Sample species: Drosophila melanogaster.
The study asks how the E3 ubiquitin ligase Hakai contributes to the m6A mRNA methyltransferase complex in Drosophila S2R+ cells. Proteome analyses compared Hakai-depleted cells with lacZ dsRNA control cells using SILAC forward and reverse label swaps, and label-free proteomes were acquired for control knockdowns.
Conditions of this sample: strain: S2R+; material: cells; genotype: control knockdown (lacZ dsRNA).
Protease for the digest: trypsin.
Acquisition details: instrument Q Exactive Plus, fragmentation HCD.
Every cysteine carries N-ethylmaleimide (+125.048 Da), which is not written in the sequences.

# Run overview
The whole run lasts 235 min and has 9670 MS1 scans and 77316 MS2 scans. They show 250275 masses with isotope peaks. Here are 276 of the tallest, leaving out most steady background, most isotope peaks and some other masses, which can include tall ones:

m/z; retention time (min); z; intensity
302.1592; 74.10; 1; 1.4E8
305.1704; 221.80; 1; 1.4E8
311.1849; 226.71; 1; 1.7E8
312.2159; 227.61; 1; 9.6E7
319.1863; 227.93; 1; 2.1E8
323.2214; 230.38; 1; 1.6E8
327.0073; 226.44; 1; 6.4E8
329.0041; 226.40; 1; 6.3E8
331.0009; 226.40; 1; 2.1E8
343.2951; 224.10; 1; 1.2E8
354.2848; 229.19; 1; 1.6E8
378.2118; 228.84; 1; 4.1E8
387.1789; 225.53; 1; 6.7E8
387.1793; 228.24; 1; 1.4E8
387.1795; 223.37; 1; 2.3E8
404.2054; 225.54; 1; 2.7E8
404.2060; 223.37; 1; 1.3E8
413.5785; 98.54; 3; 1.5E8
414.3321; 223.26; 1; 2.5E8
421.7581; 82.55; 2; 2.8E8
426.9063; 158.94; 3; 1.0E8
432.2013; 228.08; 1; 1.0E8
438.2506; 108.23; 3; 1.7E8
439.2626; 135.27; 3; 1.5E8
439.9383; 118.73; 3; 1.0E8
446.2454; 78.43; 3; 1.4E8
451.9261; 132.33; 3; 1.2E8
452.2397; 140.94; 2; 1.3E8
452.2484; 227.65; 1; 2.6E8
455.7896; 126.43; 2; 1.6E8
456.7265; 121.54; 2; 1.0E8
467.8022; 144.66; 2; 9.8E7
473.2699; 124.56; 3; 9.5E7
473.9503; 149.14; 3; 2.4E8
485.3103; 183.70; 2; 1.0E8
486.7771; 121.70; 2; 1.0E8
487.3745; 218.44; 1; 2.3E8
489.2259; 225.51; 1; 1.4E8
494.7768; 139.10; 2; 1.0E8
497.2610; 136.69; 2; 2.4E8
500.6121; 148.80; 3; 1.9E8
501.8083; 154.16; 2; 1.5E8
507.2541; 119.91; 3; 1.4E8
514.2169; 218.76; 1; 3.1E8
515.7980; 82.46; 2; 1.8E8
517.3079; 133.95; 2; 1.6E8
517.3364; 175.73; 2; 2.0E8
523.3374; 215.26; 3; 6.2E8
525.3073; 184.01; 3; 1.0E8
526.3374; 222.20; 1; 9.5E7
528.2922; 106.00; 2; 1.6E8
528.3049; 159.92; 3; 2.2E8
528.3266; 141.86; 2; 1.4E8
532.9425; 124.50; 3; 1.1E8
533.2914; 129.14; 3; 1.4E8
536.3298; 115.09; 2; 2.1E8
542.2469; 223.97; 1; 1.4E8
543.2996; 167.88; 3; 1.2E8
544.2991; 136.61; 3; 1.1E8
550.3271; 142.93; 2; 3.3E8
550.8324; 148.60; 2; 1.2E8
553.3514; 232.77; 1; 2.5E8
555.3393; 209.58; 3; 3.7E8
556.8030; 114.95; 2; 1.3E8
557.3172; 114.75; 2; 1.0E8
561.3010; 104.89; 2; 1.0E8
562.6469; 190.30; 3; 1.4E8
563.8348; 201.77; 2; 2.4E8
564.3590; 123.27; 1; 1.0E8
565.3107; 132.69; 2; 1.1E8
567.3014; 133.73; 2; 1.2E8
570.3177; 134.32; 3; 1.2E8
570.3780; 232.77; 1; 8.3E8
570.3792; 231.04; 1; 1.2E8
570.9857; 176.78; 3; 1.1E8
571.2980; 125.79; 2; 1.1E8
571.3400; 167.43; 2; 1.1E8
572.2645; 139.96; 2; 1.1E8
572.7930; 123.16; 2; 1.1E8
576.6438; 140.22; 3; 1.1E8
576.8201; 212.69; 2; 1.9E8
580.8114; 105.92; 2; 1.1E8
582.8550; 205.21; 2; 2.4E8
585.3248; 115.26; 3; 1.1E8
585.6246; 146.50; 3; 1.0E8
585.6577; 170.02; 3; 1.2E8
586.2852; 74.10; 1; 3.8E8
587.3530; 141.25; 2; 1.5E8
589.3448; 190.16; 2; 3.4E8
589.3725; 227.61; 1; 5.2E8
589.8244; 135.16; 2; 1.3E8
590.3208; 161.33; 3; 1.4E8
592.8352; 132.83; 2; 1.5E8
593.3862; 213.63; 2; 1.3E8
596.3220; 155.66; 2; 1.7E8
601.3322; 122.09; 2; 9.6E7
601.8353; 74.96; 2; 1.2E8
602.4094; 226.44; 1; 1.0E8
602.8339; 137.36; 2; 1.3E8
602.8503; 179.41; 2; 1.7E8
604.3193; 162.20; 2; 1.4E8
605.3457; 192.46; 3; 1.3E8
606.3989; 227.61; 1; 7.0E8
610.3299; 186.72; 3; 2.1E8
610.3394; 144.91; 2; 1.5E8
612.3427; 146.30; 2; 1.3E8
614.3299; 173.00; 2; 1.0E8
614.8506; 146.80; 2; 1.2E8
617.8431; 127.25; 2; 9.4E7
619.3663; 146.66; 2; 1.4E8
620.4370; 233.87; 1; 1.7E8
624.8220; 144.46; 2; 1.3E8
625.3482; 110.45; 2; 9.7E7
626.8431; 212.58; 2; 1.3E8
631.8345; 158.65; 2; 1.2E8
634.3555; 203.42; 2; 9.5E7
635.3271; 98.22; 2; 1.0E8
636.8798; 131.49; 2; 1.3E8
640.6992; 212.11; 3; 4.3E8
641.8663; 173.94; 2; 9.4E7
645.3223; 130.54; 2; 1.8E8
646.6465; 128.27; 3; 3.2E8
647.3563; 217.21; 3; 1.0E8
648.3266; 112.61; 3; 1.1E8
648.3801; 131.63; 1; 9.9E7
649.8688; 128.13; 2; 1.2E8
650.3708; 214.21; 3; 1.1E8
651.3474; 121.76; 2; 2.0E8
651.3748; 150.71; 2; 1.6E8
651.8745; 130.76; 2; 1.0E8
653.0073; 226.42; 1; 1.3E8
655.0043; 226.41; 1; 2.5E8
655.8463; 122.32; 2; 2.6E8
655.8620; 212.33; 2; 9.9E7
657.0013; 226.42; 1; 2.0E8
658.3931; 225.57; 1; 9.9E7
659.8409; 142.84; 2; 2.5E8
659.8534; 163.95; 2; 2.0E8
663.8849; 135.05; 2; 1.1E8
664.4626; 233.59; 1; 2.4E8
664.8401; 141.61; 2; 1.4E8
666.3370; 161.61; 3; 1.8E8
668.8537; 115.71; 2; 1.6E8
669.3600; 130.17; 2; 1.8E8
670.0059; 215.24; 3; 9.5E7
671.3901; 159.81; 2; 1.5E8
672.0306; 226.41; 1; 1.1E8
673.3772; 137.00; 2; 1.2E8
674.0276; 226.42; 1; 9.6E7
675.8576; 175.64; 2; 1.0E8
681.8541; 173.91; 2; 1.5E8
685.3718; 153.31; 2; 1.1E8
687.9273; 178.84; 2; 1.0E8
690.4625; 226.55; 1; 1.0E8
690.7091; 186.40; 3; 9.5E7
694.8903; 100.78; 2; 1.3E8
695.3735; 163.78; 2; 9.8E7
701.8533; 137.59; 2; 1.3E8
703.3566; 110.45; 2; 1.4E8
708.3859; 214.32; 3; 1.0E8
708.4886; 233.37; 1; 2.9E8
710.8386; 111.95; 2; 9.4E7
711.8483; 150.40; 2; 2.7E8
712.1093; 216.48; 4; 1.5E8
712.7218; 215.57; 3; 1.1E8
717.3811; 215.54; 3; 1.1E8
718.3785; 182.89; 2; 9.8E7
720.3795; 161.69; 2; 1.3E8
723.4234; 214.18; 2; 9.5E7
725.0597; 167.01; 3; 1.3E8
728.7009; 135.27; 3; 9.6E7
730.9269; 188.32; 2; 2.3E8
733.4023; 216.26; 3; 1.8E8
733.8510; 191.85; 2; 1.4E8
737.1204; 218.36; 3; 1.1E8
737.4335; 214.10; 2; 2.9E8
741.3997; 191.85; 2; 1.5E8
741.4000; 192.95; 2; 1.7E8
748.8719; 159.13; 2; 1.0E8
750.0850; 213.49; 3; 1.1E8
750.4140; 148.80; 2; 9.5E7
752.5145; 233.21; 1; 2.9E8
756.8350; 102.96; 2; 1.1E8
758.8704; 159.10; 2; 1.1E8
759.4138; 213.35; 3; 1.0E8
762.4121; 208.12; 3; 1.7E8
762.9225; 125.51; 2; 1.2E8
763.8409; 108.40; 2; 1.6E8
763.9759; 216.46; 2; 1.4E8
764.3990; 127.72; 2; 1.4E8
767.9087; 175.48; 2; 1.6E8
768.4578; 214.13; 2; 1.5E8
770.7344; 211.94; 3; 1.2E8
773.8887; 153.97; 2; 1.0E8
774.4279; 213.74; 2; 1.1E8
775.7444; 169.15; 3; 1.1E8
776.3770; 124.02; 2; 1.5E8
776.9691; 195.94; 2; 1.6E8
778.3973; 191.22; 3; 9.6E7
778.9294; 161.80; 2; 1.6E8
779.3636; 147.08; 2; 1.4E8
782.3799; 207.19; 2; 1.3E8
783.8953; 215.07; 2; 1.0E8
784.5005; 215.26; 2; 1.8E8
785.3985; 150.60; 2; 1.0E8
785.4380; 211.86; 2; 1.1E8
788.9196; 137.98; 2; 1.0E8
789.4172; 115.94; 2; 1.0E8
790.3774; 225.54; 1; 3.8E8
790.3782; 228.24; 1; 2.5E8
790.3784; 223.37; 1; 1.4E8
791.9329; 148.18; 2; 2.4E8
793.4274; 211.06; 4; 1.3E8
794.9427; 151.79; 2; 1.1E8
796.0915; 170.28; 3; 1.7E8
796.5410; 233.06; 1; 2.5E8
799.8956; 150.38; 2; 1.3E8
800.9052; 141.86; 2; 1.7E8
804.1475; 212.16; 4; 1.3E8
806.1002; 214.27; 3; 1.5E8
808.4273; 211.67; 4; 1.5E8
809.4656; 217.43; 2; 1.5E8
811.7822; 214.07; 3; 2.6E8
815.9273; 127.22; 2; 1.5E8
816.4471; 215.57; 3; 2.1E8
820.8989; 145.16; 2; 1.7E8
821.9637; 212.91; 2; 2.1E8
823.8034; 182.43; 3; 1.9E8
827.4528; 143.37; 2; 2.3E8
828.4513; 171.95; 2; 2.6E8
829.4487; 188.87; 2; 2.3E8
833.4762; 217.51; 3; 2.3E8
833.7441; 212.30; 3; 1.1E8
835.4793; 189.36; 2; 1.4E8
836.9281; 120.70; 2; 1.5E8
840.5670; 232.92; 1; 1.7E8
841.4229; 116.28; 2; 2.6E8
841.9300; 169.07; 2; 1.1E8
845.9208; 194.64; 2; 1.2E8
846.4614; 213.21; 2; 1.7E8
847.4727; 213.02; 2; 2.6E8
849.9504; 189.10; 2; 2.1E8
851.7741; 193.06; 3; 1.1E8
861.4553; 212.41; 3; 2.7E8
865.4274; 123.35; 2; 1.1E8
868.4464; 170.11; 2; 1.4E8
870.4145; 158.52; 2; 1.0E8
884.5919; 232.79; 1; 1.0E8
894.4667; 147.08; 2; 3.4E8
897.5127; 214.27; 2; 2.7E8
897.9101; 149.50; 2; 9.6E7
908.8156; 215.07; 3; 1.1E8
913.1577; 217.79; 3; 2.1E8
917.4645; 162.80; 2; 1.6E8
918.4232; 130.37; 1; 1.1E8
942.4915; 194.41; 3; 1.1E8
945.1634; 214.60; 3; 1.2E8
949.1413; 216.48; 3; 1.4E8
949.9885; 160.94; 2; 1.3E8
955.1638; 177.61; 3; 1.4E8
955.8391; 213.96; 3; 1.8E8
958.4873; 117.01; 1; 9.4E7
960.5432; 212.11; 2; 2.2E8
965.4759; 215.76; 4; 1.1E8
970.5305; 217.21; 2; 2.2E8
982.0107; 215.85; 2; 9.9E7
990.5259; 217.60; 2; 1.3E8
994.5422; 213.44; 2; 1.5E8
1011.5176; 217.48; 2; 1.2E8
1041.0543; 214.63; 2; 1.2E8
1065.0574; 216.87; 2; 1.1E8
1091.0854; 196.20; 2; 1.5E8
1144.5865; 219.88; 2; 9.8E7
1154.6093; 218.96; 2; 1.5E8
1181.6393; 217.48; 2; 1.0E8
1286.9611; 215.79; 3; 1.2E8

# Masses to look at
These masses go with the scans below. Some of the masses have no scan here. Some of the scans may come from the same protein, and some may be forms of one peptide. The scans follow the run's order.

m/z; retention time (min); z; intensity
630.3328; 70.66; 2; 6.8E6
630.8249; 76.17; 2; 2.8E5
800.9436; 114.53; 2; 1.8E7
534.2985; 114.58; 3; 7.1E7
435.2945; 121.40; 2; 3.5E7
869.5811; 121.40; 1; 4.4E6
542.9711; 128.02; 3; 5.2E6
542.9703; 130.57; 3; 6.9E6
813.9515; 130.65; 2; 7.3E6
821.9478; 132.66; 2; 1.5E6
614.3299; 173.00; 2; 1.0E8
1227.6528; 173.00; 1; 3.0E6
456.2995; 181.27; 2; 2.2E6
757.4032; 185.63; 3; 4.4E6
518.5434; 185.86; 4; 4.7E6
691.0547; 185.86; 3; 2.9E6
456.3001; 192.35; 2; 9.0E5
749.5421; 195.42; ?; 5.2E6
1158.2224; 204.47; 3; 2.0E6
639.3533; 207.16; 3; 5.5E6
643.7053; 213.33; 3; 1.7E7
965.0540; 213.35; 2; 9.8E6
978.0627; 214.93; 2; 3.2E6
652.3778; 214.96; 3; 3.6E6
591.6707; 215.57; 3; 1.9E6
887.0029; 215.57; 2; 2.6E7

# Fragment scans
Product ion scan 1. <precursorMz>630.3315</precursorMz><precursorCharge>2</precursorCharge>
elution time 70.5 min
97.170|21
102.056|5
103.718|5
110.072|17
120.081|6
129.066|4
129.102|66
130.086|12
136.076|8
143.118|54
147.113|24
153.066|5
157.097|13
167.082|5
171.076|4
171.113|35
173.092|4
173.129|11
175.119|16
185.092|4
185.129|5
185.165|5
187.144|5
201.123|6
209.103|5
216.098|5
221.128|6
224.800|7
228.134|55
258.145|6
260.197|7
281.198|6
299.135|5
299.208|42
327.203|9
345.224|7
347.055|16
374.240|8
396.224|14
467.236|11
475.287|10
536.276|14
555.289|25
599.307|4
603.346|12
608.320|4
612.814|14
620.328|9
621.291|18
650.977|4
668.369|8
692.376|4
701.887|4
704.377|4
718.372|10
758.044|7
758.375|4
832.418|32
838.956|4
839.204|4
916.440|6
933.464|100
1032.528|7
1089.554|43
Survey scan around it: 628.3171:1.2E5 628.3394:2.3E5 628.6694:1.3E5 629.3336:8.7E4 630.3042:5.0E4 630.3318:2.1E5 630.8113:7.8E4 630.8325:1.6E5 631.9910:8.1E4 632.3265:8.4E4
Peak identities: [(147.113, "y1"), (260.197, "y2"), (374.240, "y3"), (475.287, "y4"), (603.346, "y5"), (718.372, "y6"), (832.418, "y7"), (933.464, "y8"), (467.236, "y8²⁺"), (1032.528, "y9"), (1089.554, "y10"), (171.113, "b2"), (228.134, "b3"), (327.203, "b4"), (129.102, "y1-H2O"), (130.086, "y1-NH3"), (916.440, "y8-NH3"), (536.276, "y10-H2O²⁺"), (143.118, "a2"), (299.208, "a4"), (157.097, "GV internal"), (173.129, "VT-CO internal"), (201.123, "VT internal"), (216.098, "TN internal"), (258.145, "GVT internal")]
Interpretation: GLGVTNDQTNIK - 99%
From: TEP1-F (Tep4, M9PDR0)

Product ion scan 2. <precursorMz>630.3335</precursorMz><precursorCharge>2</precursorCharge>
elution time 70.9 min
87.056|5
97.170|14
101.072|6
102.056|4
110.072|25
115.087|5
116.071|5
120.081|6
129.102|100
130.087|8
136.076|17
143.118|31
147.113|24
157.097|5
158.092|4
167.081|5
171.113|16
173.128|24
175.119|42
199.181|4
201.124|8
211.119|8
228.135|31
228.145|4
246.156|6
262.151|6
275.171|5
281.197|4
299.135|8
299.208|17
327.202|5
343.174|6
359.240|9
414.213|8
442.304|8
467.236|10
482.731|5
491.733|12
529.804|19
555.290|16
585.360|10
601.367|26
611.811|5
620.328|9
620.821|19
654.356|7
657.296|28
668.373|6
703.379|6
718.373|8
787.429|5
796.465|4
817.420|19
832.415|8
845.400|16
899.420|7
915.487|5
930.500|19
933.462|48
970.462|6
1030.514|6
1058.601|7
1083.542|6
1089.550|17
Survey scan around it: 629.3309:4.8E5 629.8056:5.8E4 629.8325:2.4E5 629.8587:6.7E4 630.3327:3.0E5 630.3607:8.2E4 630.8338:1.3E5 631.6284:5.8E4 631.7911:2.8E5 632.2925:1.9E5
The same precursor as scan 1 and at about the same time. Shared peaks include that scan's b3, b4, y1, y6, y7, y8, y8²⁺ and y10.
Peak identities: [(147.113, "y1"), (718.373, "y6"), (832.415, "y7"), (933.462, "y8"), (467.236, "y8²⁺"), (1089.550, "y10"), (171.113, "b2"), (228.135, "b3"), (327.202, "b4"), (129.102, "y1-H2O"), (130.087, "y1-NH3"), (143.118, "a2"), (299.208, "a4"), (87.056, "imm(N)"), (101.072, "imm(Q)")]
Interpretation: GLGVTNDQTNIK - 99%
From: TEP1-F (Tep4, M9PDR0)

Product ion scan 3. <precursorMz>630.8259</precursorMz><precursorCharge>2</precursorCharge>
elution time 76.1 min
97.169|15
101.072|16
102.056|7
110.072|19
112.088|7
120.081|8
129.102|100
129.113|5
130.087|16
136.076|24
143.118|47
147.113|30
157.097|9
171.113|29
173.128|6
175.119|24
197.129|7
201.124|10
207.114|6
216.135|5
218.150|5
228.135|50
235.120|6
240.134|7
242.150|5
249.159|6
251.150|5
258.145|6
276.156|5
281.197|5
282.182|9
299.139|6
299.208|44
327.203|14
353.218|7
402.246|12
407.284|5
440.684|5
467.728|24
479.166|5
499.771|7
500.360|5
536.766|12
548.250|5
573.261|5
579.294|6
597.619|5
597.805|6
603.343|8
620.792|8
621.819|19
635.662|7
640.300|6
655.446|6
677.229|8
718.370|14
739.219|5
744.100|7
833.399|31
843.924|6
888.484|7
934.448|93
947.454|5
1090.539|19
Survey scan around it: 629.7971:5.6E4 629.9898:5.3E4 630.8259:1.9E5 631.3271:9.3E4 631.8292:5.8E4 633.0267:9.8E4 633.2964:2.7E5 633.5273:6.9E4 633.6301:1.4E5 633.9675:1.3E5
Compared with scan 2, the neutral mass is about 0.98 Da heavier. The peaks in common include scan 2's b2, b3, b4, y1 and y6. Shifted by that mass, divided by the ion's charge: scan 2's y7 to 833.399, y8 to 934.448, y8²⁺ to 467.728, y10 to 1090.539.
Peak identities: [(147.113, "y1"), (603.343, "y5"), (718.370, "y6"), (833.399, "y7"), (934.448, "y8"), (467.728, "y8²⁺"), (1090.539, "y10"), (171.113, "b2"), (228.135, "b3"), (327.203, "b4"), (129.102, "y1-H2O"), (130.087, "y1-NH3"), (536.766, "y10-H2O²⁺"), (640.300, "b7-H2O"), (143.118, "a2"), (299.208, "a4"), (621.819, "prec-H2O²⁺"), (157.097, "GV internal"), (173.128, "VT-CO internal"), (201.124, "VT internal"), (240.134, "GVT-H2O internal"), (258.145, "GVT internal"), (101.072, "imm(Q)")]
Interpretation: GLGVTN(+0.98)DQTNIK - 98%
From: TEP1-F (Tep4, M9PDR0)

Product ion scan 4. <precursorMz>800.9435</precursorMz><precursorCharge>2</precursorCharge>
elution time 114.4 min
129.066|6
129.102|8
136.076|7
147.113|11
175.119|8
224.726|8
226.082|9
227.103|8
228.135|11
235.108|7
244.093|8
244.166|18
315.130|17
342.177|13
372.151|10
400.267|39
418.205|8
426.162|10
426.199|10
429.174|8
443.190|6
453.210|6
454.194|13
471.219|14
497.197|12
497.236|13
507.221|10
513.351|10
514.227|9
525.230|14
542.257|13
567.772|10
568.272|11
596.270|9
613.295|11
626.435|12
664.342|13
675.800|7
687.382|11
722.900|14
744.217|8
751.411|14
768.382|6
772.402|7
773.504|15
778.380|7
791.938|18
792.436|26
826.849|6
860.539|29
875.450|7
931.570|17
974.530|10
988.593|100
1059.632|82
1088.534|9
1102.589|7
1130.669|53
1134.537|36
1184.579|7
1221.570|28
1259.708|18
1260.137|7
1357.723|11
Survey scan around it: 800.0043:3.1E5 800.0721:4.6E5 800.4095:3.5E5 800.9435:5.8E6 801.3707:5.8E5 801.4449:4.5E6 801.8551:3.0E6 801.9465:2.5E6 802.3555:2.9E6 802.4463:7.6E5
Peak identities: [(147.113, "y1"), (244.166, "y2"), (400.267, "y3"), (513.351, "y4"), (626.435, "y5"), (773.504, "y6"), (860.539, "y7"), (931.570, "y8"), (988.593, "y9"), (1059.632, "y10"), (1130.669, "y11"), (1259.708, "y12"), (687.382, "y13²⁺"), (722.900, "y14²⁺"), (751.411, "y15²⁺"), (228.135, "b3"), (342.177, "b4"), (471.219, "b5"), (542.257, "b6"), (613.295, "b7"), (1088.534, "b12"), (1357.723, "b14"), (453.210, "b5-H2O"), (454.194, "b5-NH3"), (525.230, "b6-NH3"), (596.270, "b7-NH3"), (129.102, "a2"), (791.938, "prec-H2O²⁺"), (792.436, "prec-NH3²⁺"), (129.066, "GA internal"), (226.082, "NE-H2O internal"), (244.093, "NE internal"), (315.130, "ANE internal"), (372.151, "GANE internal")]
Interpretation: VGANEAAGASFLIRPK - 99%
From: TEP1-F (Tep4, M9PDR0)
Probably mixed in: AYM(+15.99)SPNMQFVDAGR, charge 2, m/z 801.86; its peaks: y1 175.119, b2 235.108, y4 418.205, y6 664.342, y10 1134.537, y11 1221.570

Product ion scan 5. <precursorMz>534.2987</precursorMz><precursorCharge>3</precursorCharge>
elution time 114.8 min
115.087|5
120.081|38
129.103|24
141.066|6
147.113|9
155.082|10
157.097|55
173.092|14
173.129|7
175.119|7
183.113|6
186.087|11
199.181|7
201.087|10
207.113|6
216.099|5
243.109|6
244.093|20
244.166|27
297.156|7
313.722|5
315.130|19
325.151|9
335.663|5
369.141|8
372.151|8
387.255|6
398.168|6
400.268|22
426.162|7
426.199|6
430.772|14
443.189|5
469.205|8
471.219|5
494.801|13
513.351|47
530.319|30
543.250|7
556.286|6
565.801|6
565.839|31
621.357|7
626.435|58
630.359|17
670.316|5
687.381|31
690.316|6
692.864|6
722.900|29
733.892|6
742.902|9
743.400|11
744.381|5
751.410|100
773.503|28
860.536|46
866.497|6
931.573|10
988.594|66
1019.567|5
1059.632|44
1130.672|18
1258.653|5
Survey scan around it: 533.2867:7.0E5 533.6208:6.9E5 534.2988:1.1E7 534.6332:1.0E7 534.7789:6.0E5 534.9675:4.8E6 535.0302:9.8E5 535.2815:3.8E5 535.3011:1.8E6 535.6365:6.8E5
Same neutral mass as scan 4, at another charge and at about the same time. Recurring here: that scan's y7, y8, y9, y10, y11, y13²⁺, y14²⁺ and y15²⁺.
Peak identities: [(147.113, "y1"), (244.166, "y2"), (400.268, "y3"), (513.351, "y4"), (626.435, "y5"), (313.722, "y5²⁺"), (773.503, "y6"), (387.255, "y6²⁺"), (860.536, "y7"), (430.772, "y7²⁺"), (931.573, "y8"), (988.594, "y9"), (494.801, "y9²⁺"), (1059.632, "y10"), (530.319, "y10²⁺"), (1130.672, "y11"), (565.839, "y11²⁺"), (630.359, "y12²⁺"), (687.381, "y13²⁺"), (722.900, "y14²⁺"), (751.410, "y15²⁺"), (157.097, "b2"), (471.219, "b5"), (670.316, "b8"), (621.357, "y12-H2O²⁺"), (742.902, "y15-NH3²⁺"), (325.151, "b4-NH3"), (129.103, "a2"), (173.092, "EA-CO internal"), (186.087, "AN internal"), (201.087, "EA internal"), (216.099, "GAS internal"), (243.109, "GAN internal"), (244.093, "NE internal"), (315.130, "ANE internal"), (372.151, "GANE internal"), (120.081, "imm(F)"), (743.400, "y15-NH3²⁺ 13C")]
Interpretation: VGANEAAGASFLIRPK - 99%
From: TEP1-F (Tep4, M9PDR0)

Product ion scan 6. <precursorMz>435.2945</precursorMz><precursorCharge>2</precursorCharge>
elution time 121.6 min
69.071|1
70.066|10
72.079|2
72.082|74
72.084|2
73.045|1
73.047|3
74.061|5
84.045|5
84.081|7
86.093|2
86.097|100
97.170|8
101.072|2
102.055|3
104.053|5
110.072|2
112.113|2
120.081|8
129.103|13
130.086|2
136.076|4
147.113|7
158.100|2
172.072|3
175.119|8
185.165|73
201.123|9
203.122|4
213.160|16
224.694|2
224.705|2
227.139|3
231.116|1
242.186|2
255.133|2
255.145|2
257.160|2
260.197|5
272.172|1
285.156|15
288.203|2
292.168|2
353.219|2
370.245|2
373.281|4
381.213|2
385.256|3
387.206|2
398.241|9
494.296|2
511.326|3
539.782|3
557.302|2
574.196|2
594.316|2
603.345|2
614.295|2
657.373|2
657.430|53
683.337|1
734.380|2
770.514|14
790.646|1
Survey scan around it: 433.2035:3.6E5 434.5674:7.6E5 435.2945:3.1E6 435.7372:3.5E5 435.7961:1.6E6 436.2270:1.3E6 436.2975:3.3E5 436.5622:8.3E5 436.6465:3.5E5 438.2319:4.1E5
Peak identities: [(147.113, "y1"), (260.197, "y2"), (373.281, "y3"), (657.430, "y6"), (770.514, "y7"), (213.160, "b2"), (129.103, "y1-H2O"), (130.086, "y1-NH3"), (185.165, "a2"), (242.186, "a3"), (172.072, "GN internal"), (285.156, "IGN internal"), (398.241, "IGNI internal"), (72.082, "imm(V)"), (84.081, "imm(K-NH3)"), (86.097, "imm(L/I)")]
Interpretation: VIGNILLK - 95%
From: TEP1-F (Tep4, M9PDR0)

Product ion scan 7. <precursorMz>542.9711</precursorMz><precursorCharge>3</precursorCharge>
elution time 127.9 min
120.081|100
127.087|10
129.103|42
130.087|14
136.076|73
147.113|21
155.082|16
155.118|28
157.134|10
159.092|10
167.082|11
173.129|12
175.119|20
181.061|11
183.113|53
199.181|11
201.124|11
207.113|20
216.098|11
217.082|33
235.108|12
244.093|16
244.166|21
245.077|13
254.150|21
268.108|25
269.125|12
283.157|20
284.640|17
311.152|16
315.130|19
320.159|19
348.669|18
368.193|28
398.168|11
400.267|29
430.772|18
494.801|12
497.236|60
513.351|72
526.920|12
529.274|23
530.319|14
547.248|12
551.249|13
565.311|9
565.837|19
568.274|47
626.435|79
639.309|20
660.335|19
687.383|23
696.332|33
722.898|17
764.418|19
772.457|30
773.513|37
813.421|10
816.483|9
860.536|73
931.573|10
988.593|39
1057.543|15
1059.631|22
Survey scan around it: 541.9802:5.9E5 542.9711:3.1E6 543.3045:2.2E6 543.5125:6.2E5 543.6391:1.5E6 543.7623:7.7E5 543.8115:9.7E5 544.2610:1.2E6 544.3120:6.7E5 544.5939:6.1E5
Relative to scan 5, the neutral mass is about 26.02 Da heavier. The peaks in common include that scan's y8, y9, y9²⁺, y10, y10²⁺, y11²⁺, y13²⁺ and y14²⁺. Moved by the same mass: scan 5's b2 to 183.113, b5 to 497.236, b8 to 696.332.
Peak identities: [(147.113, "y1"), (244.166, "y2"), (400.267, "y3"), (513.351, "y4"), (626.435, "y5"), (860.536, "y7"), (430.772, "y7²⁺"), (931.573, "y8"), (988.593, "y9"), (494.801, "y9²⁺"), (1059.631, "y10"), (530.319, "y10²⁺"), (565.837, "y11²⁺"), (687.383, "y13²⁺"), (722.898, "y14²⁺"), (183.113, "b2"), (254.150, "b3"), (368.193, "b4"), (497.236, "b5"), (568.274, "b6"), (639.309, "b7"), (696.332, "b8"), (129.103, "y1-H2O"), (130.087, "y1-NH3"), (551.249, "b6-NH3"), (155.118, "a2"), (207.113, "SF-CO internal"), (216.098, "GAS internal"), (235.108, "SF internal"), (244.093, "NE internal"), (315.130, "ANE internal"), (120.081, "imm(F)")]
Interpretation: (+26.02)-VGANEAAGASFLIRPK - 85% / other - 15%
From: TEP1-F (Tep4, M9PDR0)

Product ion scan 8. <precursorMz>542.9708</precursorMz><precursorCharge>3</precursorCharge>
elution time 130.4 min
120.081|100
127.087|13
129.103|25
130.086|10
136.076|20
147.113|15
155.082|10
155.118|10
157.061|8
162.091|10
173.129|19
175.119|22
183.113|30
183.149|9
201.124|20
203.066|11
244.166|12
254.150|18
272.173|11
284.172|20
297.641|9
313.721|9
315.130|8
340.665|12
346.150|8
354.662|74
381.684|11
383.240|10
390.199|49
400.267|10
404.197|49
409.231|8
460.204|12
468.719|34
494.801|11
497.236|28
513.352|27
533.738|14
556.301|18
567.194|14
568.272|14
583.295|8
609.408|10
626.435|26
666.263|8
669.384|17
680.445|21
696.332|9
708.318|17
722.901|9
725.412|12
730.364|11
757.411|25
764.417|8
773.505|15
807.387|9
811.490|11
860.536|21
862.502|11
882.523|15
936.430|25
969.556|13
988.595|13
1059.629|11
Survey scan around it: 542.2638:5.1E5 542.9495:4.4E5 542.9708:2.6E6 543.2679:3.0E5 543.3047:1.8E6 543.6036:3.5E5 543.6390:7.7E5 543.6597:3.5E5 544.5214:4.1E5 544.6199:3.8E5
The same precursor as scan 7, but 2 min later. Shared peaks include scan 7's y3, y4, y5, y7, y9, y9²⁺, y10 and y14²⁺.
Peak identities: [(147.113, "y1"), (244.166, "y2"), (400.267, "y3"), (513.352, "y4"), (626.435, "y5"), (313.721, "y5²⁺"), (773.505, "y6"), (860.536, "y7"), (988.595, "y9"), (494.801, "y9²⁺"), (1059.629, "y10"), (722.901, "y14²⁺"), (183.113, "b2"), (254.150, "b3"), (497.236, "b5"), (568.272, "b6"), (696.332, "b8"), (129.103, "y1-H2O"), (130.086, "y1-NH3"), (383.240, "y3-NH3"), (609.408, "y5-NH3"), (155.118, "a2"), (315.130, "ANE internal"), (120.081, "imm(F)")]
Interpretation: (+26.02)-VGANEAAGASFLIRPK - 85% / other - 15%
From: TEP1-F (Tep4, M9PDR0)

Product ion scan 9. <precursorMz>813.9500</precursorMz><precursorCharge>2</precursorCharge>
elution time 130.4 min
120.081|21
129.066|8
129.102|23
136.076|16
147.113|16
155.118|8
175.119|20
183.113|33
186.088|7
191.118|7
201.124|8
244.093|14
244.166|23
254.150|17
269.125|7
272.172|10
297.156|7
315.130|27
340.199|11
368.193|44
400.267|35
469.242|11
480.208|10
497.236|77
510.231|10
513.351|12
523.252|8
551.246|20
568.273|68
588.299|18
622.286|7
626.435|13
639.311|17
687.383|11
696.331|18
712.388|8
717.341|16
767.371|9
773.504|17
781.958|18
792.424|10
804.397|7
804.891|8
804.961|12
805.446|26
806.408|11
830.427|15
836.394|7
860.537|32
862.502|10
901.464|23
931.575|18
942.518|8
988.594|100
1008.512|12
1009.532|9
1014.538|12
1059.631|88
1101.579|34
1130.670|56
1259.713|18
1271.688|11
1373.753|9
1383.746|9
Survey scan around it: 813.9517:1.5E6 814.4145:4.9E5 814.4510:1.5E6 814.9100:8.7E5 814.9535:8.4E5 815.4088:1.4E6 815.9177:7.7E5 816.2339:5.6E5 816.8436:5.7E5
The same neutral mass as scan 8, at another charge and at about the same time. The peaks in common include scan 8's y2, y3, y4, y5, y6, y7, y9 and y10.
Peak identities: [(147.113, "y1"), (244.166, "y2"), (400.267, "y3"), (513.351, "y4"), (626.435, "y5"), (773.504, "y6"), (860.537, "y7"), (931.575, "y8"), (988.594, "y9"), (1059.631, "y10"), (1130.670, "y11"), (1259.713, "y12"), (1373.753, "y13"), (687.383, "y13²⁺"), (183.113, "b2"), (254.150, "b3"), (368.193, "b4"), (497.236, "b5"), (568.273, "b6"), (639.311, "b7"), (696.331, "b8"), (767.371, "b9"), (1383.746, "b14"), (129.102, "y1-H2O"), (480.208, "b5-NH3"), (551.246, "b6-NH3"), (622.286, "b7-NH3"), (836.394, "b10-H2O"), (155.118, "a2"), (340.199, "a4"), (469.242, "a5"), (805.446, "prec-NH3²⁺"), (129.066, "GA internal"), (186.088, "AN internal"), (244.093, "NE internal"), (315.130, "ANE internal"), (120.081, "imm(F)")]
Interpretation: (+26.02)-VGANEAAGASFLIRPK - 90%
From: TEP1-F (Tep4, M9PDR0)

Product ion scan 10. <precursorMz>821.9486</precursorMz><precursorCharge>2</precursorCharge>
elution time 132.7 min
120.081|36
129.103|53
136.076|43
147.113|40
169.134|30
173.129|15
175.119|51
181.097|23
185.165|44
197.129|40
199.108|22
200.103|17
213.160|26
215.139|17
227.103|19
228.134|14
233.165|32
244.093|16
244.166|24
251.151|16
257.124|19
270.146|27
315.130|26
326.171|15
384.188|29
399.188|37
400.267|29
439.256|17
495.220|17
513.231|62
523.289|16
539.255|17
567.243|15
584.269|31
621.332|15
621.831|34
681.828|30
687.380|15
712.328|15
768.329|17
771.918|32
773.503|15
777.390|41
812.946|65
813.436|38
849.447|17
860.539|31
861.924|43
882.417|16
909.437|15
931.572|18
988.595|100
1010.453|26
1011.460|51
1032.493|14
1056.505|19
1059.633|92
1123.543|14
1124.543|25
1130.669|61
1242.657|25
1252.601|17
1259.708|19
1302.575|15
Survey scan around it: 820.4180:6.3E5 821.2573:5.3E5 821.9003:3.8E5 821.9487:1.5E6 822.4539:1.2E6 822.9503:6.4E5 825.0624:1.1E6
Compared with scan 5, this peptide measures about 42.01 Da heavier. Recurring here: that scan's y3, y6, y7, y8, y9, y10, y11 and y13²⁺. Moved by the same mass: that scan's b2 to 199.108, b5 to 513.231, b8 to 712.328.
Peak identities: [(147.113, "y1"), (244.166, "y2"), (400.267, "y3"), (773.503, "y6"), (860.539, "y7"), (931.572, "y8"), (988.595, "y9"), (1059.633, "y10"), (1130.669, "y11"), (1259.708, "y12"), (687.380, "y13²⁺"), (199.108, "b2"), (270.146, "b3"), (384.188, "b4"), (513.231, "b5"), (584.269, "b6"), (712.328, "b8"), (129.103, "y1-H2O"), (181.097, "b2-H2O"), (495.220, "b5-H2O"), (567.243, "b6-NH3"), (812.946, "prec-H2O²⁺"), (813.436, "prec-NH3²⁺"), (200.103, "AAG internal"), (244.093, "NE internal"), (315.130, "ANE internal"), (120.081, "imm(F)")]
Interpretation: (+42.01)-VGANEAAGASFLIRPK - 80% / other - 20%
From: TEP1-F (Tep4, M9PDR0), if the peptide is right

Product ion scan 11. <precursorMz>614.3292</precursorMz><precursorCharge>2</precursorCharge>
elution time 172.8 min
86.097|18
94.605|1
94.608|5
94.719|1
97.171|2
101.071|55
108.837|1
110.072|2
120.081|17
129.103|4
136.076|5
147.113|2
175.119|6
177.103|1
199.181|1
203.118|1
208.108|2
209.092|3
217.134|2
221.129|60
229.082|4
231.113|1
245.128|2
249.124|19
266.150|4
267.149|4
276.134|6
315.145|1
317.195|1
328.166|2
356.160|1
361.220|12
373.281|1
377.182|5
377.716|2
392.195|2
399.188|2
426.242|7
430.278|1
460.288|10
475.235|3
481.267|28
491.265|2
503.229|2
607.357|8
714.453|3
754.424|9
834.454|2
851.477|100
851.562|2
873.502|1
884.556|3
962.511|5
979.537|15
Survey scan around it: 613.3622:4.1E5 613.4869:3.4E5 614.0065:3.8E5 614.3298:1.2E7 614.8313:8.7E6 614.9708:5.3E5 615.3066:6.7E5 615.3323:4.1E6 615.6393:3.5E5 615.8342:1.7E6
Peak identities: [(175.119, "y1"), (361.220, "y3"), (460.288, "y4"), (607.357, "y5"), (754.424, "y6"), (377.716, "y6²⁺"), (851.477, "y7"), (426.242, "y7²⁺"), (979.537, "y8"), (249.124, "b2"), (377.182, "b3"), (834.454, "y7-NH3"), (962.511, "y8-NH3"), (481.267, "y8-H2O²⁺"), (231.113, "b2-H2O"), (221.129, "a2"), (217.134, "PF-CO internal"), (245.128, "PF internal"), (276.134, "FQ internal"), (392.195, "PFF internal"), (491.265, "PFFV internal"), (101.071, "imm(Q)"), (120.081, "imm(F)")]
Interpretation: TFQPFFVSVR - 99%
From: TEP1-F (Tep4, M9PDR0)

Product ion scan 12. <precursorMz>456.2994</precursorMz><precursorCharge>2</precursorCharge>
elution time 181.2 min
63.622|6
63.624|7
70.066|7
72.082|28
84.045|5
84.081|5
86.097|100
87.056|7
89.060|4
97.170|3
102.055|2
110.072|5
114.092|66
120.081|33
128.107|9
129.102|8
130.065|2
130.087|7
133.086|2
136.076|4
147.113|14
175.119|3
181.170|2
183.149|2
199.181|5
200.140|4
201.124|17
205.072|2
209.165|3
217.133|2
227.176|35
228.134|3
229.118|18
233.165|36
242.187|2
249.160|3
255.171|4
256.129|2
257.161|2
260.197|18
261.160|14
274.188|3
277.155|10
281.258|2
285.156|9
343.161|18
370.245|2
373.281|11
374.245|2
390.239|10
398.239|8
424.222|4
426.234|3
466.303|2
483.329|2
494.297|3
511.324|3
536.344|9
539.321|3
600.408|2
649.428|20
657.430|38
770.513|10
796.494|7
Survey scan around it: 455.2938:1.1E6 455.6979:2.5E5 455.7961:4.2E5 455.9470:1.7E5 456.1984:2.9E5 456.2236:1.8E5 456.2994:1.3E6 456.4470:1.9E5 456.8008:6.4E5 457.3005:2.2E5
Relative to scan 6, this peptide measures about 42.01 Da heavier. Shared peaks include that scan's y1, y2, y3, y6 and y7. Shifted by that mass: that scan's b2 to 255.171.
Peak identities: [(147.113, "y1"), (260.197, "y2"), (373.281, "y3"), (600.408, "y5"), (657.430, "y6"), (770.513, "y7"), (255.171, "b2"), (426.234, "b4"), (539.321, "b5"), (129.102, "y1-H2O"), (130.087, "y1-NH3"), (242.187, "y2-H2O"), (114.092, "a1"), (227.176, "a2"), (398.239, "a4"), (511.324, "a5"), (200.140, "NI-CO internal"), (228.134, "NI internal"), (285.156, "IGN internal"), (72.082, "imm(V)"), (84.081, "imm(K-NH3)"), (86.097, "imm(L/I)"), (87.056, "imm(N)")]
Interpretation: (+42.01)-VIGNILLK - 90%
From: TEP1-F (Tep4, M9PDR0)

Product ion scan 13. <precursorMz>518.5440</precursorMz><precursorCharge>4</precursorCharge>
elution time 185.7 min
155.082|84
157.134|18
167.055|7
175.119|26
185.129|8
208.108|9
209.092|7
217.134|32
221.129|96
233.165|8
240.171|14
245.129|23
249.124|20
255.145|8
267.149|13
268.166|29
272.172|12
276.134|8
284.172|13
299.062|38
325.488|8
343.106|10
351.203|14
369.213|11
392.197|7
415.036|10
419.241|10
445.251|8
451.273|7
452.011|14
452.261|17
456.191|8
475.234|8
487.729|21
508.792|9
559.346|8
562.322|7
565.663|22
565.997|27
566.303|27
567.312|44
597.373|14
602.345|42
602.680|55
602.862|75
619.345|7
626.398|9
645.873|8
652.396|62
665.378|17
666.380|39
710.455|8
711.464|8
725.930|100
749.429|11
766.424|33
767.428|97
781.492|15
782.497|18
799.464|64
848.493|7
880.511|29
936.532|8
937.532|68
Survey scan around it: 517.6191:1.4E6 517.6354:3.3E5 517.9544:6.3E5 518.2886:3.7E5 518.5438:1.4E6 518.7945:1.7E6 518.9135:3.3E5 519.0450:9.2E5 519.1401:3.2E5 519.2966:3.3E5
Against scan 11, the neutral mass is about 843.50 Da heavier. Shared peaks include that scan's b2 and y1. Moved by the same mass, divided by the ion's charge: that scan's y6²⁺ to 799.464 (y13²⁺ here).
Peak identities: [(175.119, "y1"), (749.429, "y6"), (559.346, "y9²⁺"), (602.862, "y10²⁺"), (652.396, "y11²⁺"), (725.930, "y12²⁺"), (799.464, "y13²⁺"), (565.663, "y14³⁺"), (249.124, "b2"), (221.129, "a2"), (392.197, "PFF internal"), (565.997, "y14³⁺ 13C")]
Interpretation: TFQPFFVSVRLPYSVKR - 99%
From: TEP1-F (Tep4, M9PDR0)

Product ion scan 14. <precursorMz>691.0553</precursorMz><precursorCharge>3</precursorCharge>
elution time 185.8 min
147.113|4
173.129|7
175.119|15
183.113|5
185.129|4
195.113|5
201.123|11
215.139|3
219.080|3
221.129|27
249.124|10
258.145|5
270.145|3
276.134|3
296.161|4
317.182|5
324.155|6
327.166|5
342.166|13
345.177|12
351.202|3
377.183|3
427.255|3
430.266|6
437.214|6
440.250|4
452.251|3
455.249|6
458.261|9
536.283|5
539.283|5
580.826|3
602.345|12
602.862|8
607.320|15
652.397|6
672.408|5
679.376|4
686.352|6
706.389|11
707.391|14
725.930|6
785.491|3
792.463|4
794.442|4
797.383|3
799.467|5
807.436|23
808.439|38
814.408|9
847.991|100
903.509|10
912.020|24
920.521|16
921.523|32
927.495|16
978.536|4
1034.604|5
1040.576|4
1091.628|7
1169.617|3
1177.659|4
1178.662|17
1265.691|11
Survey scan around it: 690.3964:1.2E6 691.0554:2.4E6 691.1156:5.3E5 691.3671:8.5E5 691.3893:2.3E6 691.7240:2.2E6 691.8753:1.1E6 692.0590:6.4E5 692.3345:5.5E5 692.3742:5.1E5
Same neutral mass as scan 13, in a different charge state and at about the same time. Recurring here: that scan's b2, y1, y10²⁺, y11²⁺, y12²⁺ and y13²⁺.
Peak identities: [(175.119, "y1"), (602.862, "y10²⁺"), (652.397, "y11²⁺"), (725.930, "y12²⁺"), (799.467, "y13²⁺"), (847.991, "y14²⁺"), (912.020, "y15²⁺"), (249.124, "b2"), (377.183, "b3"), (903.509, "y15-NH3²⁺"), (221.129, "a2")]
Interpretation: TFQPFFVSVRLPYSVKR - 90%
From: TEP1-F (Tep4, M9PDR0)

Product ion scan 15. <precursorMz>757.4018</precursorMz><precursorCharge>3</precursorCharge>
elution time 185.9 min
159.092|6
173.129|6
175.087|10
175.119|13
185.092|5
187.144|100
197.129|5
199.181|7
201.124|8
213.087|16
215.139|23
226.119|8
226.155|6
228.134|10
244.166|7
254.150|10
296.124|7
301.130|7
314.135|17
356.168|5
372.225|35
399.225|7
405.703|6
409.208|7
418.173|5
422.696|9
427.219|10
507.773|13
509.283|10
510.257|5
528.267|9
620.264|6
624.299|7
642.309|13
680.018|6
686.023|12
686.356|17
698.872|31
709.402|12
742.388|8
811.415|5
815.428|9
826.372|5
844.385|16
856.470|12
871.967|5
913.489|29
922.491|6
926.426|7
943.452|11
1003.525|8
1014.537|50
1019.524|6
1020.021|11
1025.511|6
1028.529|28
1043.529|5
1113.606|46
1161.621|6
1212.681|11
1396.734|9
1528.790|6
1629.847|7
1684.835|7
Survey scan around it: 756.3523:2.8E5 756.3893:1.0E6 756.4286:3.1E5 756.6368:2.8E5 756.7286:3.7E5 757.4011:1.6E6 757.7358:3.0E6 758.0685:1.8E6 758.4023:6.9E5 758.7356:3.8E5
Peak identities: [(372.225, "y3"), (509.283, "y4"), (709.402, "y6"), (856.470, "y7"), (913.489, "y8"), (1014.537, "y9"), (507.773, "y9²⁺"), (1113.606, "y10"), (1212.681, "y11"), (1528.790, "y13"), (1629.847, "y14"), (815.428, "y14²⁺"), (871.967, "y15²⁺"), (922.491, "y16²⁺"), (1028.529, "y18²⁺"), (686.023, "y18³⁺"), (215.139, "b2"), (427.219, "b4"), (528.267, "b5"), (698.872, "y12-H2O²⁺"), (1019.524, "y18-H2O²⁺"), (1020.021, "y18-NH3²⁺"), (197.129, "b2-H2O"), (409.208, "b4-H2O"), (510.257, "b5-H2O"), (187.144, "a2"), (399.225, "a4"), (173.129, "VT-CO internal"), (185.092, "PD-CO internal"), (201.124, "VT internal"), (213.087, "PD internal"), (226.119, "PQ internal"), (296.124, "PDT-H2O internal"), (314.135, "PDT internal"), (418.173, "TNW(+15.99) internal"), (642.309, "PDTITN internal"), (159.092, "imm(W)"), (686.356, "y18³⁺ 13C")]
Interpretation: TIPDTITNW(+15.99)VVTGFSLHPQK - 75% / other - 25%
From: TEP1-F (Tep4, M9PDR0), if the peptide is right

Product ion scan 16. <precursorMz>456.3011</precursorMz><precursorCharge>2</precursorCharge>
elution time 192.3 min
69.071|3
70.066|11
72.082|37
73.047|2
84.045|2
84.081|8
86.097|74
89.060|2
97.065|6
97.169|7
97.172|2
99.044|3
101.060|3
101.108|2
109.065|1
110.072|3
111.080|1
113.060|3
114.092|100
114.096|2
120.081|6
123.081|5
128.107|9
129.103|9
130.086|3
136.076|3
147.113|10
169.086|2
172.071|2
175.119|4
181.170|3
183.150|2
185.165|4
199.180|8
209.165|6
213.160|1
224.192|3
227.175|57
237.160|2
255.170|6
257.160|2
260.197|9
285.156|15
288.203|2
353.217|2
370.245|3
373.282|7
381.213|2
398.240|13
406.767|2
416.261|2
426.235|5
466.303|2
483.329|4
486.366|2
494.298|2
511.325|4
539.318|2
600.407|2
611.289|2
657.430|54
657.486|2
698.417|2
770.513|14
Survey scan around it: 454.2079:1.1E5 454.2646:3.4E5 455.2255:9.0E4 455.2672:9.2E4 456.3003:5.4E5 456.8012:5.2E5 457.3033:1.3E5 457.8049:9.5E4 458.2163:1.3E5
The same precursor as scan 12, but 11 min later. Shared peaks include scan 12's b4, b5, y1, y2, y3, y5, y6 and y7.
Peak identities: [(147.113, "y1"), (260.197, "y2"), (373.282, "y3"), (486.366, "y4"), (600.407, "y5"), (657.430, "y6"), (770.513, "y7"), (255.170, "b2"), (426.235, "b4"), (539.318, "b5"), (129.103, "y1-H2O"), (130.086, "y1-NH3"), (237.160, "b2-H2O"), (114.092, "a1"), (227.175, "a2"), (398.240, "a4"), (511.325, "a5"), (172.071, "GN internal"), (285.156, "IGN internal"), (72.082, "imm(V)"), (84.081, "imm(K-NH3)"), (86.097, "imm(L/I)"), (101.108, "imm(K)")]
Interpretation: (+42.01)-VIGNILLK - 90%
From: TEP1-F (Tep4, M9PDR0)

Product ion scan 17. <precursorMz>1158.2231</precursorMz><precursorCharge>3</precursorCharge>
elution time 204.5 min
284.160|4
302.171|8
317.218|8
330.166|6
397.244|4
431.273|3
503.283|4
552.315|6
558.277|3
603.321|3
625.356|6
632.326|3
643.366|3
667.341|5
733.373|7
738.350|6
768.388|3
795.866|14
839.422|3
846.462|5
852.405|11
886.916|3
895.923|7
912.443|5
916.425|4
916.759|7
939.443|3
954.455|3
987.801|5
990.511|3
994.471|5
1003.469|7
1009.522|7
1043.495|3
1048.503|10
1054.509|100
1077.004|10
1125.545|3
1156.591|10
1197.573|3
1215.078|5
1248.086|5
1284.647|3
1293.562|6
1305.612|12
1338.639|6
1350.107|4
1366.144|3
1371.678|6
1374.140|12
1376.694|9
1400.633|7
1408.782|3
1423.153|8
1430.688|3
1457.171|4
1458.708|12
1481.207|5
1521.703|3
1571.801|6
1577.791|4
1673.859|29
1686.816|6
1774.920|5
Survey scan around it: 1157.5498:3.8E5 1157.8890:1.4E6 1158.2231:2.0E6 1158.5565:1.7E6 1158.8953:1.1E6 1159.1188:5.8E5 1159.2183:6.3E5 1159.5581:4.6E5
Peak identities: [(431.273, "y3"), (603.321, "y5"), (1577.791, "y14"), (1293.562, "y22²⁺"), (1350.107, "y23²⁺"), (1400.633, "y24²⁺"), (1457.171, "y25²⁺"), (1521.703, "y26²⁺"), (330.166, "b3"), (558.277, "b5"), (302.171, "a3")]
Interpretation: TLDVELTLDNEDQEYDFVDASNEVIGDQKR selected as M+2 - 90%
From: TEP1-F (Tep4, M9PDR0)

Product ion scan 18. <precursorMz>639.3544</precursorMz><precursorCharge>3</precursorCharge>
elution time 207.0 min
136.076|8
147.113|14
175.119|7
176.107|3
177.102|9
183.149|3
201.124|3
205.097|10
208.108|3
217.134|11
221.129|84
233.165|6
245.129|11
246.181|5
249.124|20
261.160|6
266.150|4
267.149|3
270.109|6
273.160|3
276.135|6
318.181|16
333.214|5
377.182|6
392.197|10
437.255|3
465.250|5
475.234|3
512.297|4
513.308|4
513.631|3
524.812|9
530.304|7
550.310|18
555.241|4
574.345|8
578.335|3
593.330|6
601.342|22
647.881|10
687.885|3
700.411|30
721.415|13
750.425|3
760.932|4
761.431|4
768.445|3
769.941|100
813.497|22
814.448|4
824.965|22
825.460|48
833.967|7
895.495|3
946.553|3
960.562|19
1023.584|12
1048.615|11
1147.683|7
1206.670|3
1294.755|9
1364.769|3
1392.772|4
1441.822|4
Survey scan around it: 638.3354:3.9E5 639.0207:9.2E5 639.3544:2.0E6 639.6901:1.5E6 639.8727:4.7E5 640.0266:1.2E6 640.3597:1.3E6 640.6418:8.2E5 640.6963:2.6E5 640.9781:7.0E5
Peak identities: [(147.113, "y1"), (246.181, "y2"), (333.214, "y3"), (593.330, "y5"), (1048.615, "y9"), (524.812, "y9²⁺"), (1147.683, "y10"), (574.345, "y10²⁺"), (1294.755, "y11"), (647.881, "y11²⁺"), (1441.822, "y12"), (721.415, "y12²⁺"), (769.941, "y13²⁺"), (513.631, "y13³⁺"), (833.967, "y14²⁺"), (249.124, "b2"), (377.182, "b3"), (760.932, "y13-H2O²⁺"), (761.431, "y13-NH3²⁺"), (824.965, "y14-H2O²⁺"), (825.460, "y14-NH3²⁺"), (221.129, "a2"), (217.134, "PF-CO internal"), (245.129, "PF internal"), (276.135, "FQ internal"), (392.197, "PFF internal"), (136.076, "imm(Y)")]
Interpretation: TFQPFFVSVRLPYSVK selected as M+1 - 99%
From: TEP1-F (Tep4, M9PDR0)

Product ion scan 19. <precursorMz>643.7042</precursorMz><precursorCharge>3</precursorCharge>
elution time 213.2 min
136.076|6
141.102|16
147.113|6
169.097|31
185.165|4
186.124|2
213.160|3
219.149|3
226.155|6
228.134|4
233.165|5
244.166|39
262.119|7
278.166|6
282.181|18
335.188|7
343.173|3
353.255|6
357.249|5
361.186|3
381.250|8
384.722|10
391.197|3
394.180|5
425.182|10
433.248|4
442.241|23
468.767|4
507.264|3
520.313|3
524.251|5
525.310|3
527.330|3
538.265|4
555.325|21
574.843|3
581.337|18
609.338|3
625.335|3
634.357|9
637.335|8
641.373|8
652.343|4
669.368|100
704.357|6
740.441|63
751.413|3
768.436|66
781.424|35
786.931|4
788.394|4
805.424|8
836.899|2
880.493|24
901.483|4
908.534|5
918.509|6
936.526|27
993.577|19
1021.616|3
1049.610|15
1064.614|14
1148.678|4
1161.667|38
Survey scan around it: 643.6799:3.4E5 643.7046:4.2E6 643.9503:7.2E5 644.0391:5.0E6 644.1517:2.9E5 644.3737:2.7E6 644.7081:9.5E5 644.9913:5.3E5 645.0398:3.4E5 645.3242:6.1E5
Peak identities: [(147.113, "y1"), (244.166, "y2"), (357.249, "y3"), (520.313, "y4"), (634.357, "y5"), (781.424, "y6"), (880.493, "y7"), (993.577, "y8"), (1064.614, "y9"), (1161.667, "y10"), (581.337, "y10²⁺"), (343.173, "b3"), (442.241, "b4"), (555.325, "b5"), (278.166, "b5²⁺"), (669.368, "b6"), (335.188, "b6²⁺"), (768.436, "b7"), (384.722, "b7²⁺"), (433.248, "b8²⁺"), (936.526, "b9"), (468.767, "b9²⁺"), (1049.610, "b10"), (525.310, "b10²⁺"), (1148.678, "b11"), (574.843, "b11²⁺"), (786.931, "b14²⁺"), (226.155, "y2-H2O"), (652.343, "b6-NH3"), (751.413, "b7-NH3"), (918.509, "b9-H2O"), (527.330, "a5"), (641.373, "a6"), (740.441, "a7"), (908.534, "a9"), (1021.616, "a10"), (141.102, "PA-CO internal"), (169.097, "PA internal"), (185.165, "VI-CO internal"), (213.160, "VI internal"), (228.134, "IN internal"), (262.119, "FN internal"), (282.181, "PAL internal"), (361.186, "VFN internal"), (381.250, "VPAL internal"), (391.197, "NYL internal"), (425.182, "FNY internal"), (524.251, "VFNY internal"), (538.265, "FNYL internal"), (136.076, "imm(Y)")]
Interpretation: RGEVINVPALVFNYLPK - 99%
From: TEP1-F (Tep4, M9PDR0)

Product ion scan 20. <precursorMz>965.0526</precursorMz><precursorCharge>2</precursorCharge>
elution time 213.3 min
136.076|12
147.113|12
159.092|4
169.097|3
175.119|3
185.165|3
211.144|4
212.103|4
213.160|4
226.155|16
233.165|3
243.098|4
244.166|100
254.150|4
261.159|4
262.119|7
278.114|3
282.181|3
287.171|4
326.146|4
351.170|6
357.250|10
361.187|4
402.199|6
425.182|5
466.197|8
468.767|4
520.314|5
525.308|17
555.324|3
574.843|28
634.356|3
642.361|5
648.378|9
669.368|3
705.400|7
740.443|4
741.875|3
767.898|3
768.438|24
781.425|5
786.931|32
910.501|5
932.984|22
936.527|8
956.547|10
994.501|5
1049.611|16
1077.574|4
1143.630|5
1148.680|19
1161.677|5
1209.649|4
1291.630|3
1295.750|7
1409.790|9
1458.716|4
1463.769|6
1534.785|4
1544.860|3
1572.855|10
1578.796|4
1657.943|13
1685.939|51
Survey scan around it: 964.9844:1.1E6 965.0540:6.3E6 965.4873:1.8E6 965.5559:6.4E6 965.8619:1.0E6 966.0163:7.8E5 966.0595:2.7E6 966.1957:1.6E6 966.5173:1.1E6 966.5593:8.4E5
The same neutral mass as scan 19, in a different charge state and at about the same time. Recurring here: that scan's b14²⁺, y1, y2, y3, y4, y5, y6 and y10.
Peak identities: [(147.113, "y1"), (244.166, "y2"), (357.250, "y3"), (520.314, "y4"), (634.356, "y5"), (781.425, "y6"), (1161.677, "y10"), (555.324, "b5"), (669.368, "b6"), (768.438, "b7"), (936.527, "b9"), (468.767, "b9²⁺"), (1049.611, "b10"), (525.308, "b10²⁺"), (1148.680, "b11"), (574.843, "b11²⁺"), (1295.750, "b12"), (648.378, "b12²⁺"), (1409.790, "b13"), (705.400, "b13²⁺"), (1572.855, "b14"), (786.931, "b14²⁺"), (1685.939, "b15"), (226.155, "y2-H2O"), (326.146, "b3-NH3"), (740.443, "a7"), (1544.860, "a14"), (1657.943, "a15"), (956.547, "prec-NH3²⁺"), (169.097, "PA internal"), (185.165, "VI-CO internal"), (211.144, "LP internal"), (213.160, "VI internal"), (262.119, "FN internal"), (278.114, "NY internal"), (282.181, "PAL internal"), (361.187, "VFN internal"), (425.182, "FNY internal"), (642.361, "PALVFN internal"), (136.076, "imm(Y)")]
Interpretation: RGEVINVPALVFNYLPK - 99%
From: TEP1-F (Tep4, M9PDR0)

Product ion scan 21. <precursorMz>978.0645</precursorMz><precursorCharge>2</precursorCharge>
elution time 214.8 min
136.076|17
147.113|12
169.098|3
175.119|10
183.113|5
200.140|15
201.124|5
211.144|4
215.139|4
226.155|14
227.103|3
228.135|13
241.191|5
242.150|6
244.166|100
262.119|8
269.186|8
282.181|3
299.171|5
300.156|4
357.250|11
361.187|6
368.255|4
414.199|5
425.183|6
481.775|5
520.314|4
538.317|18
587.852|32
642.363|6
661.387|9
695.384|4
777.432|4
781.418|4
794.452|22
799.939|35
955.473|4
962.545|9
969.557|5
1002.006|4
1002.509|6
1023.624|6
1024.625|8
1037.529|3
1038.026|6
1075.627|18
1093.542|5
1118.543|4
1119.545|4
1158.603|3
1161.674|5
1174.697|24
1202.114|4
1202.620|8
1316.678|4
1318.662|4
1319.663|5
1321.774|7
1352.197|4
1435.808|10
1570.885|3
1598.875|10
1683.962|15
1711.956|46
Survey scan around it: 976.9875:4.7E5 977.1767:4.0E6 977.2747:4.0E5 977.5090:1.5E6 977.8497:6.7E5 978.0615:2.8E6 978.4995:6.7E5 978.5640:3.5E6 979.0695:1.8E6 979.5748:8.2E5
Peak identities: -
Interpretation: unknown

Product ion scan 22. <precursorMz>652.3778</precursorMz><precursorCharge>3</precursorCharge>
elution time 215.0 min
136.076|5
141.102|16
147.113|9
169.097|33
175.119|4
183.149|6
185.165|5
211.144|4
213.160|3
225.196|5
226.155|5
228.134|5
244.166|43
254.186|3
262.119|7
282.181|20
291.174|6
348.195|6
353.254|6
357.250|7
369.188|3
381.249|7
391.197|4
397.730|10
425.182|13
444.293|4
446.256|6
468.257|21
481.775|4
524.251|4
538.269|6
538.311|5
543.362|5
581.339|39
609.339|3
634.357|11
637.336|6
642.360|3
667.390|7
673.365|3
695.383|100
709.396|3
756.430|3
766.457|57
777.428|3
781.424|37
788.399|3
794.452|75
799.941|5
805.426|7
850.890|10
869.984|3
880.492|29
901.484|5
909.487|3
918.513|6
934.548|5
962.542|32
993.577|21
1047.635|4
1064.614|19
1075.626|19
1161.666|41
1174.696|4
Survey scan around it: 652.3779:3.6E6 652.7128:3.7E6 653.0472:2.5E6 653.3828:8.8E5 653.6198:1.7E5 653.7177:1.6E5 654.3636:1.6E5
Against scan 19, this peptide measures about 26.02 Da heavier. Shared peaks include that scan's y2, y3, y5, y6, y7, y8, y9 and y10. Moved by the same mass, divided by the ion's charge: scan 19's b3 to 369.188, b4 to 468.257, b5 to 581.339, b5²⁺ to 291.174, b6 to 695.383.
Peak identities: [(147.113, "y1"), (244.166, "y2"), (357.250, "y3"), (634.357, "y5"), (781.424, "y6"), (880.492, "y7"), (993.577, "y8"), (1064.614, "y9"), (1161.666, "y10"), (369.188, "b3"), (468.257, "b4"), (581.339, "b5"), (291.174, "b5²⁺"), (695.383, "b6"), (348.195, "b6²⁺"), (794.452, "b7"), (397.730, "b7²⁺"), (446.256, "b8²⁺"), (962.542, "b9"), (481.775, "b9²⁺"), (1075.626, "b10"), (538.311, "b10²⁺"), (1174.696, "b11"), (799.941, "b14²⁺"), (226.155, "y2-H2O"), (777.428, "b7-NH3"), (709.396, "b13-H2O²⁺"), (667.390, "a6"), (766.457, "a7"), (934.548, "a9"), (1047.635, "a10"), (141.102, "PA-CO internal"), (169.097, "PA internal"), (183.149, "LP-CO internal"), (185.165, "VI-CO internal"), (211.144, "LP internal"), (213.160, "VI internal"), (228.134, "IN internal"), (262.119, "FN internal"), (282.181, "PAL internal"), (381.249, "VPAL internal"), (391.197, "NYL internal"), (425.182, "FNY internal"), (524.251, "VFNY internal"), (538.269, "FNYL internal"), (642.360, "PALVFN internal"), (136.076, "imm(Y)")]
Interpretation: (+26.02)-RGEVINVPALVFNYLPK - 65% / other - 35%
From: TEP1-F (Tep4, M9PDR0), if the peptide is right

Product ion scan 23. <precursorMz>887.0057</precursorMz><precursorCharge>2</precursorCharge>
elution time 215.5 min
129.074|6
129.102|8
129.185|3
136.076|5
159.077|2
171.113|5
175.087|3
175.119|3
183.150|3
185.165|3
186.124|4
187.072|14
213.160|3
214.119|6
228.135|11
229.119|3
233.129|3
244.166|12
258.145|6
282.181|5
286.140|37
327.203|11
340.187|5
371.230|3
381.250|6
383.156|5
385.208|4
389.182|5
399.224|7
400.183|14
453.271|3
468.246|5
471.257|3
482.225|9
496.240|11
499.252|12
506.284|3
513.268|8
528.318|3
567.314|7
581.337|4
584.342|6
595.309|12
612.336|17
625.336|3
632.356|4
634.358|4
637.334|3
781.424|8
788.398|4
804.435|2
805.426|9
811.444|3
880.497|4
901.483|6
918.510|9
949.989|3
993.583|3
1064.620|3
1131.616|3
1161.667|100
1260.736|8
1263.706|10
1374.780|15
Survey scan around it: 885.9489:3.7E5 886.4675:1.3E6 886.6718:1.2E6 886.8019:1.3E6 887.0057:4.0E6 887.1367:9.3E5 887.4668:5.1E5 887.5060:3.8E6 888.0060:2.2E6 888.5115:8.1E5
Relative to scan 20, this peptide measures about 156.09 Da lighter. The peaks in common include that scan's y2, y5, y6 and y10. Shifted by that mass: scan 20's b5 to 399.224 (b4 here), b6 to 513.268 (b5 here), b7 to 612.336 (b6 here).
Peak identities: [(244.166, "y2"), (634.358, "y5"), (781.424, "y6"), (880.497, "y7"), (993.583, "y8"), (1064.620, "y9"), (1161.667, "y10"), (581.337, "y10²⁺"), (1260.736, "y11"), (1374.780, "y12"), (187.072, "b2"), (286.140, "b3"), (399.224, "b4"), (513.268, "b5"), (612.336, "b6"), (129.102, "y1-H2O"), (496.240, "b5-NH3"), (595.309, "b6-NH3"), (159.077, "a2"), (258.145, "a3"), (371.230, "a4"), (584.342, "a6"), (185.165, "VI-CO internal"), (186.124, "NV-CO internal"), (213.160, "VI internal"), (214.119, "NV internal"), (228.135, "IN internal"), (229.119, "EV internal"), (282.181, "PAL internal"), (327.203, "VIN internal"), (381.250, "VPAL internal"), (528.318, "PALVF internal"), (136.076, "imm(Y)")]
Interpretation: GEVINVPALVFNYLPK - 90%
From: TEP1-F (Tep4, M9PDR0)

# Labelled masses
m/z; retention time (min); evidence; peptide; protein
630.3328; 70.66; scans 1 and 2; GLGVTNDQTNIK; Tep4
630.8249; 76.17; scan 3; GLGVTN(+0.98)DQTNIK; Tep4
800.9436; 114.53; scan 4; VGANEAAGASFLIRPK; Tep4
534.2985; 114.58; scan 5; VGANEAAGASFLIRPK; Tep4
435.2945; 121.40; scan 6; VIGNILLK; Tep4
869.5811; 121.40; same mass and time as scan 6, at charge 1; VIGNILLK; Tep4
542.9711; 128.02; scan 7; (+26.02)-VGANEAAGASFLIRPK; Tep4
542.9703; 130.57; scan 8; (+26.02)-VGANEAAGASFLIRPK; Tep4
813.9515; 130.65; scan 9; (+26.02)-VGANEAAGASFLIRPK; Tep4
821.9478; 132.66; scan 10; (+42.01)-VGANEAAGASFLIRPK (uncertain); Tep4, if the peptide is right
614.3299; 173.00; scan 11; TFQPFFVSVR; Tep4
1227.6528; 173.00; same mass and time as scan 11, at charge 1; TFQPFFVSVR; Tep4
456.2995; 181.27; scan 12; (+42.01)-VIGNILLK; Tep4
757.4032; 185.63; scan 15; TIPDTITNW(+15.99)VVTGFSLHPQK (uncertain); Tep4, if the peptide is right
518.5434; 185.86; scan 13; TFQPFFVSVRLPYSVKR; Tep4
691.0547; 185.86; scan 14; TFQPFFVSVRLPYSVKR; Tep4
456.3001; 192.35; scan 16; (+42.01)-VIGNILLK; Tep4
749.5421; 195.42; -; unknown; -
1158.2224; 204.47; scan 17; TLDVELTLDNEDQEYDFVDASNEVIGDQKR selected as M+2; Tep4
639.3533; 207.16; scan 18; TFQPFFVSVRLPYSVK selected as M+1; Tep4
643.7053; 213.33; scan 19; RGEVINVPALVFNYLPK; Tep4
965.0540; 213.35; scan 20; RGEVINVPALVFNYLPK; Tep4
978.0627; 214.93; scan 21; unknown; -
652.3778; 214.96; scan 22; (+26.02)-RGEVINVPALVFNYLPK (uncertain); Tep4, if the peptide is right
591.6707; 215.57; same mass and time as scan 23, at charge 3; GEVINVPALVFNYLPK; Tep4
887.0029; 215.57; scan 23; GEVINVPALVFNYLPK; Tep4

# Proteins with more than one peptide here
- Scans 1, 2, 3, 4, 5, 6, 7, 8, 9, 11, 12, 13, 14, 16, 17, 18, 19, 20 and 23: 9 peptides of TEP1-F (Tep4, M9PDR0). These scans cover residues 807-881 and 887-910 of its 1498 residues. Scans 10, 15 and 22 may belong here too.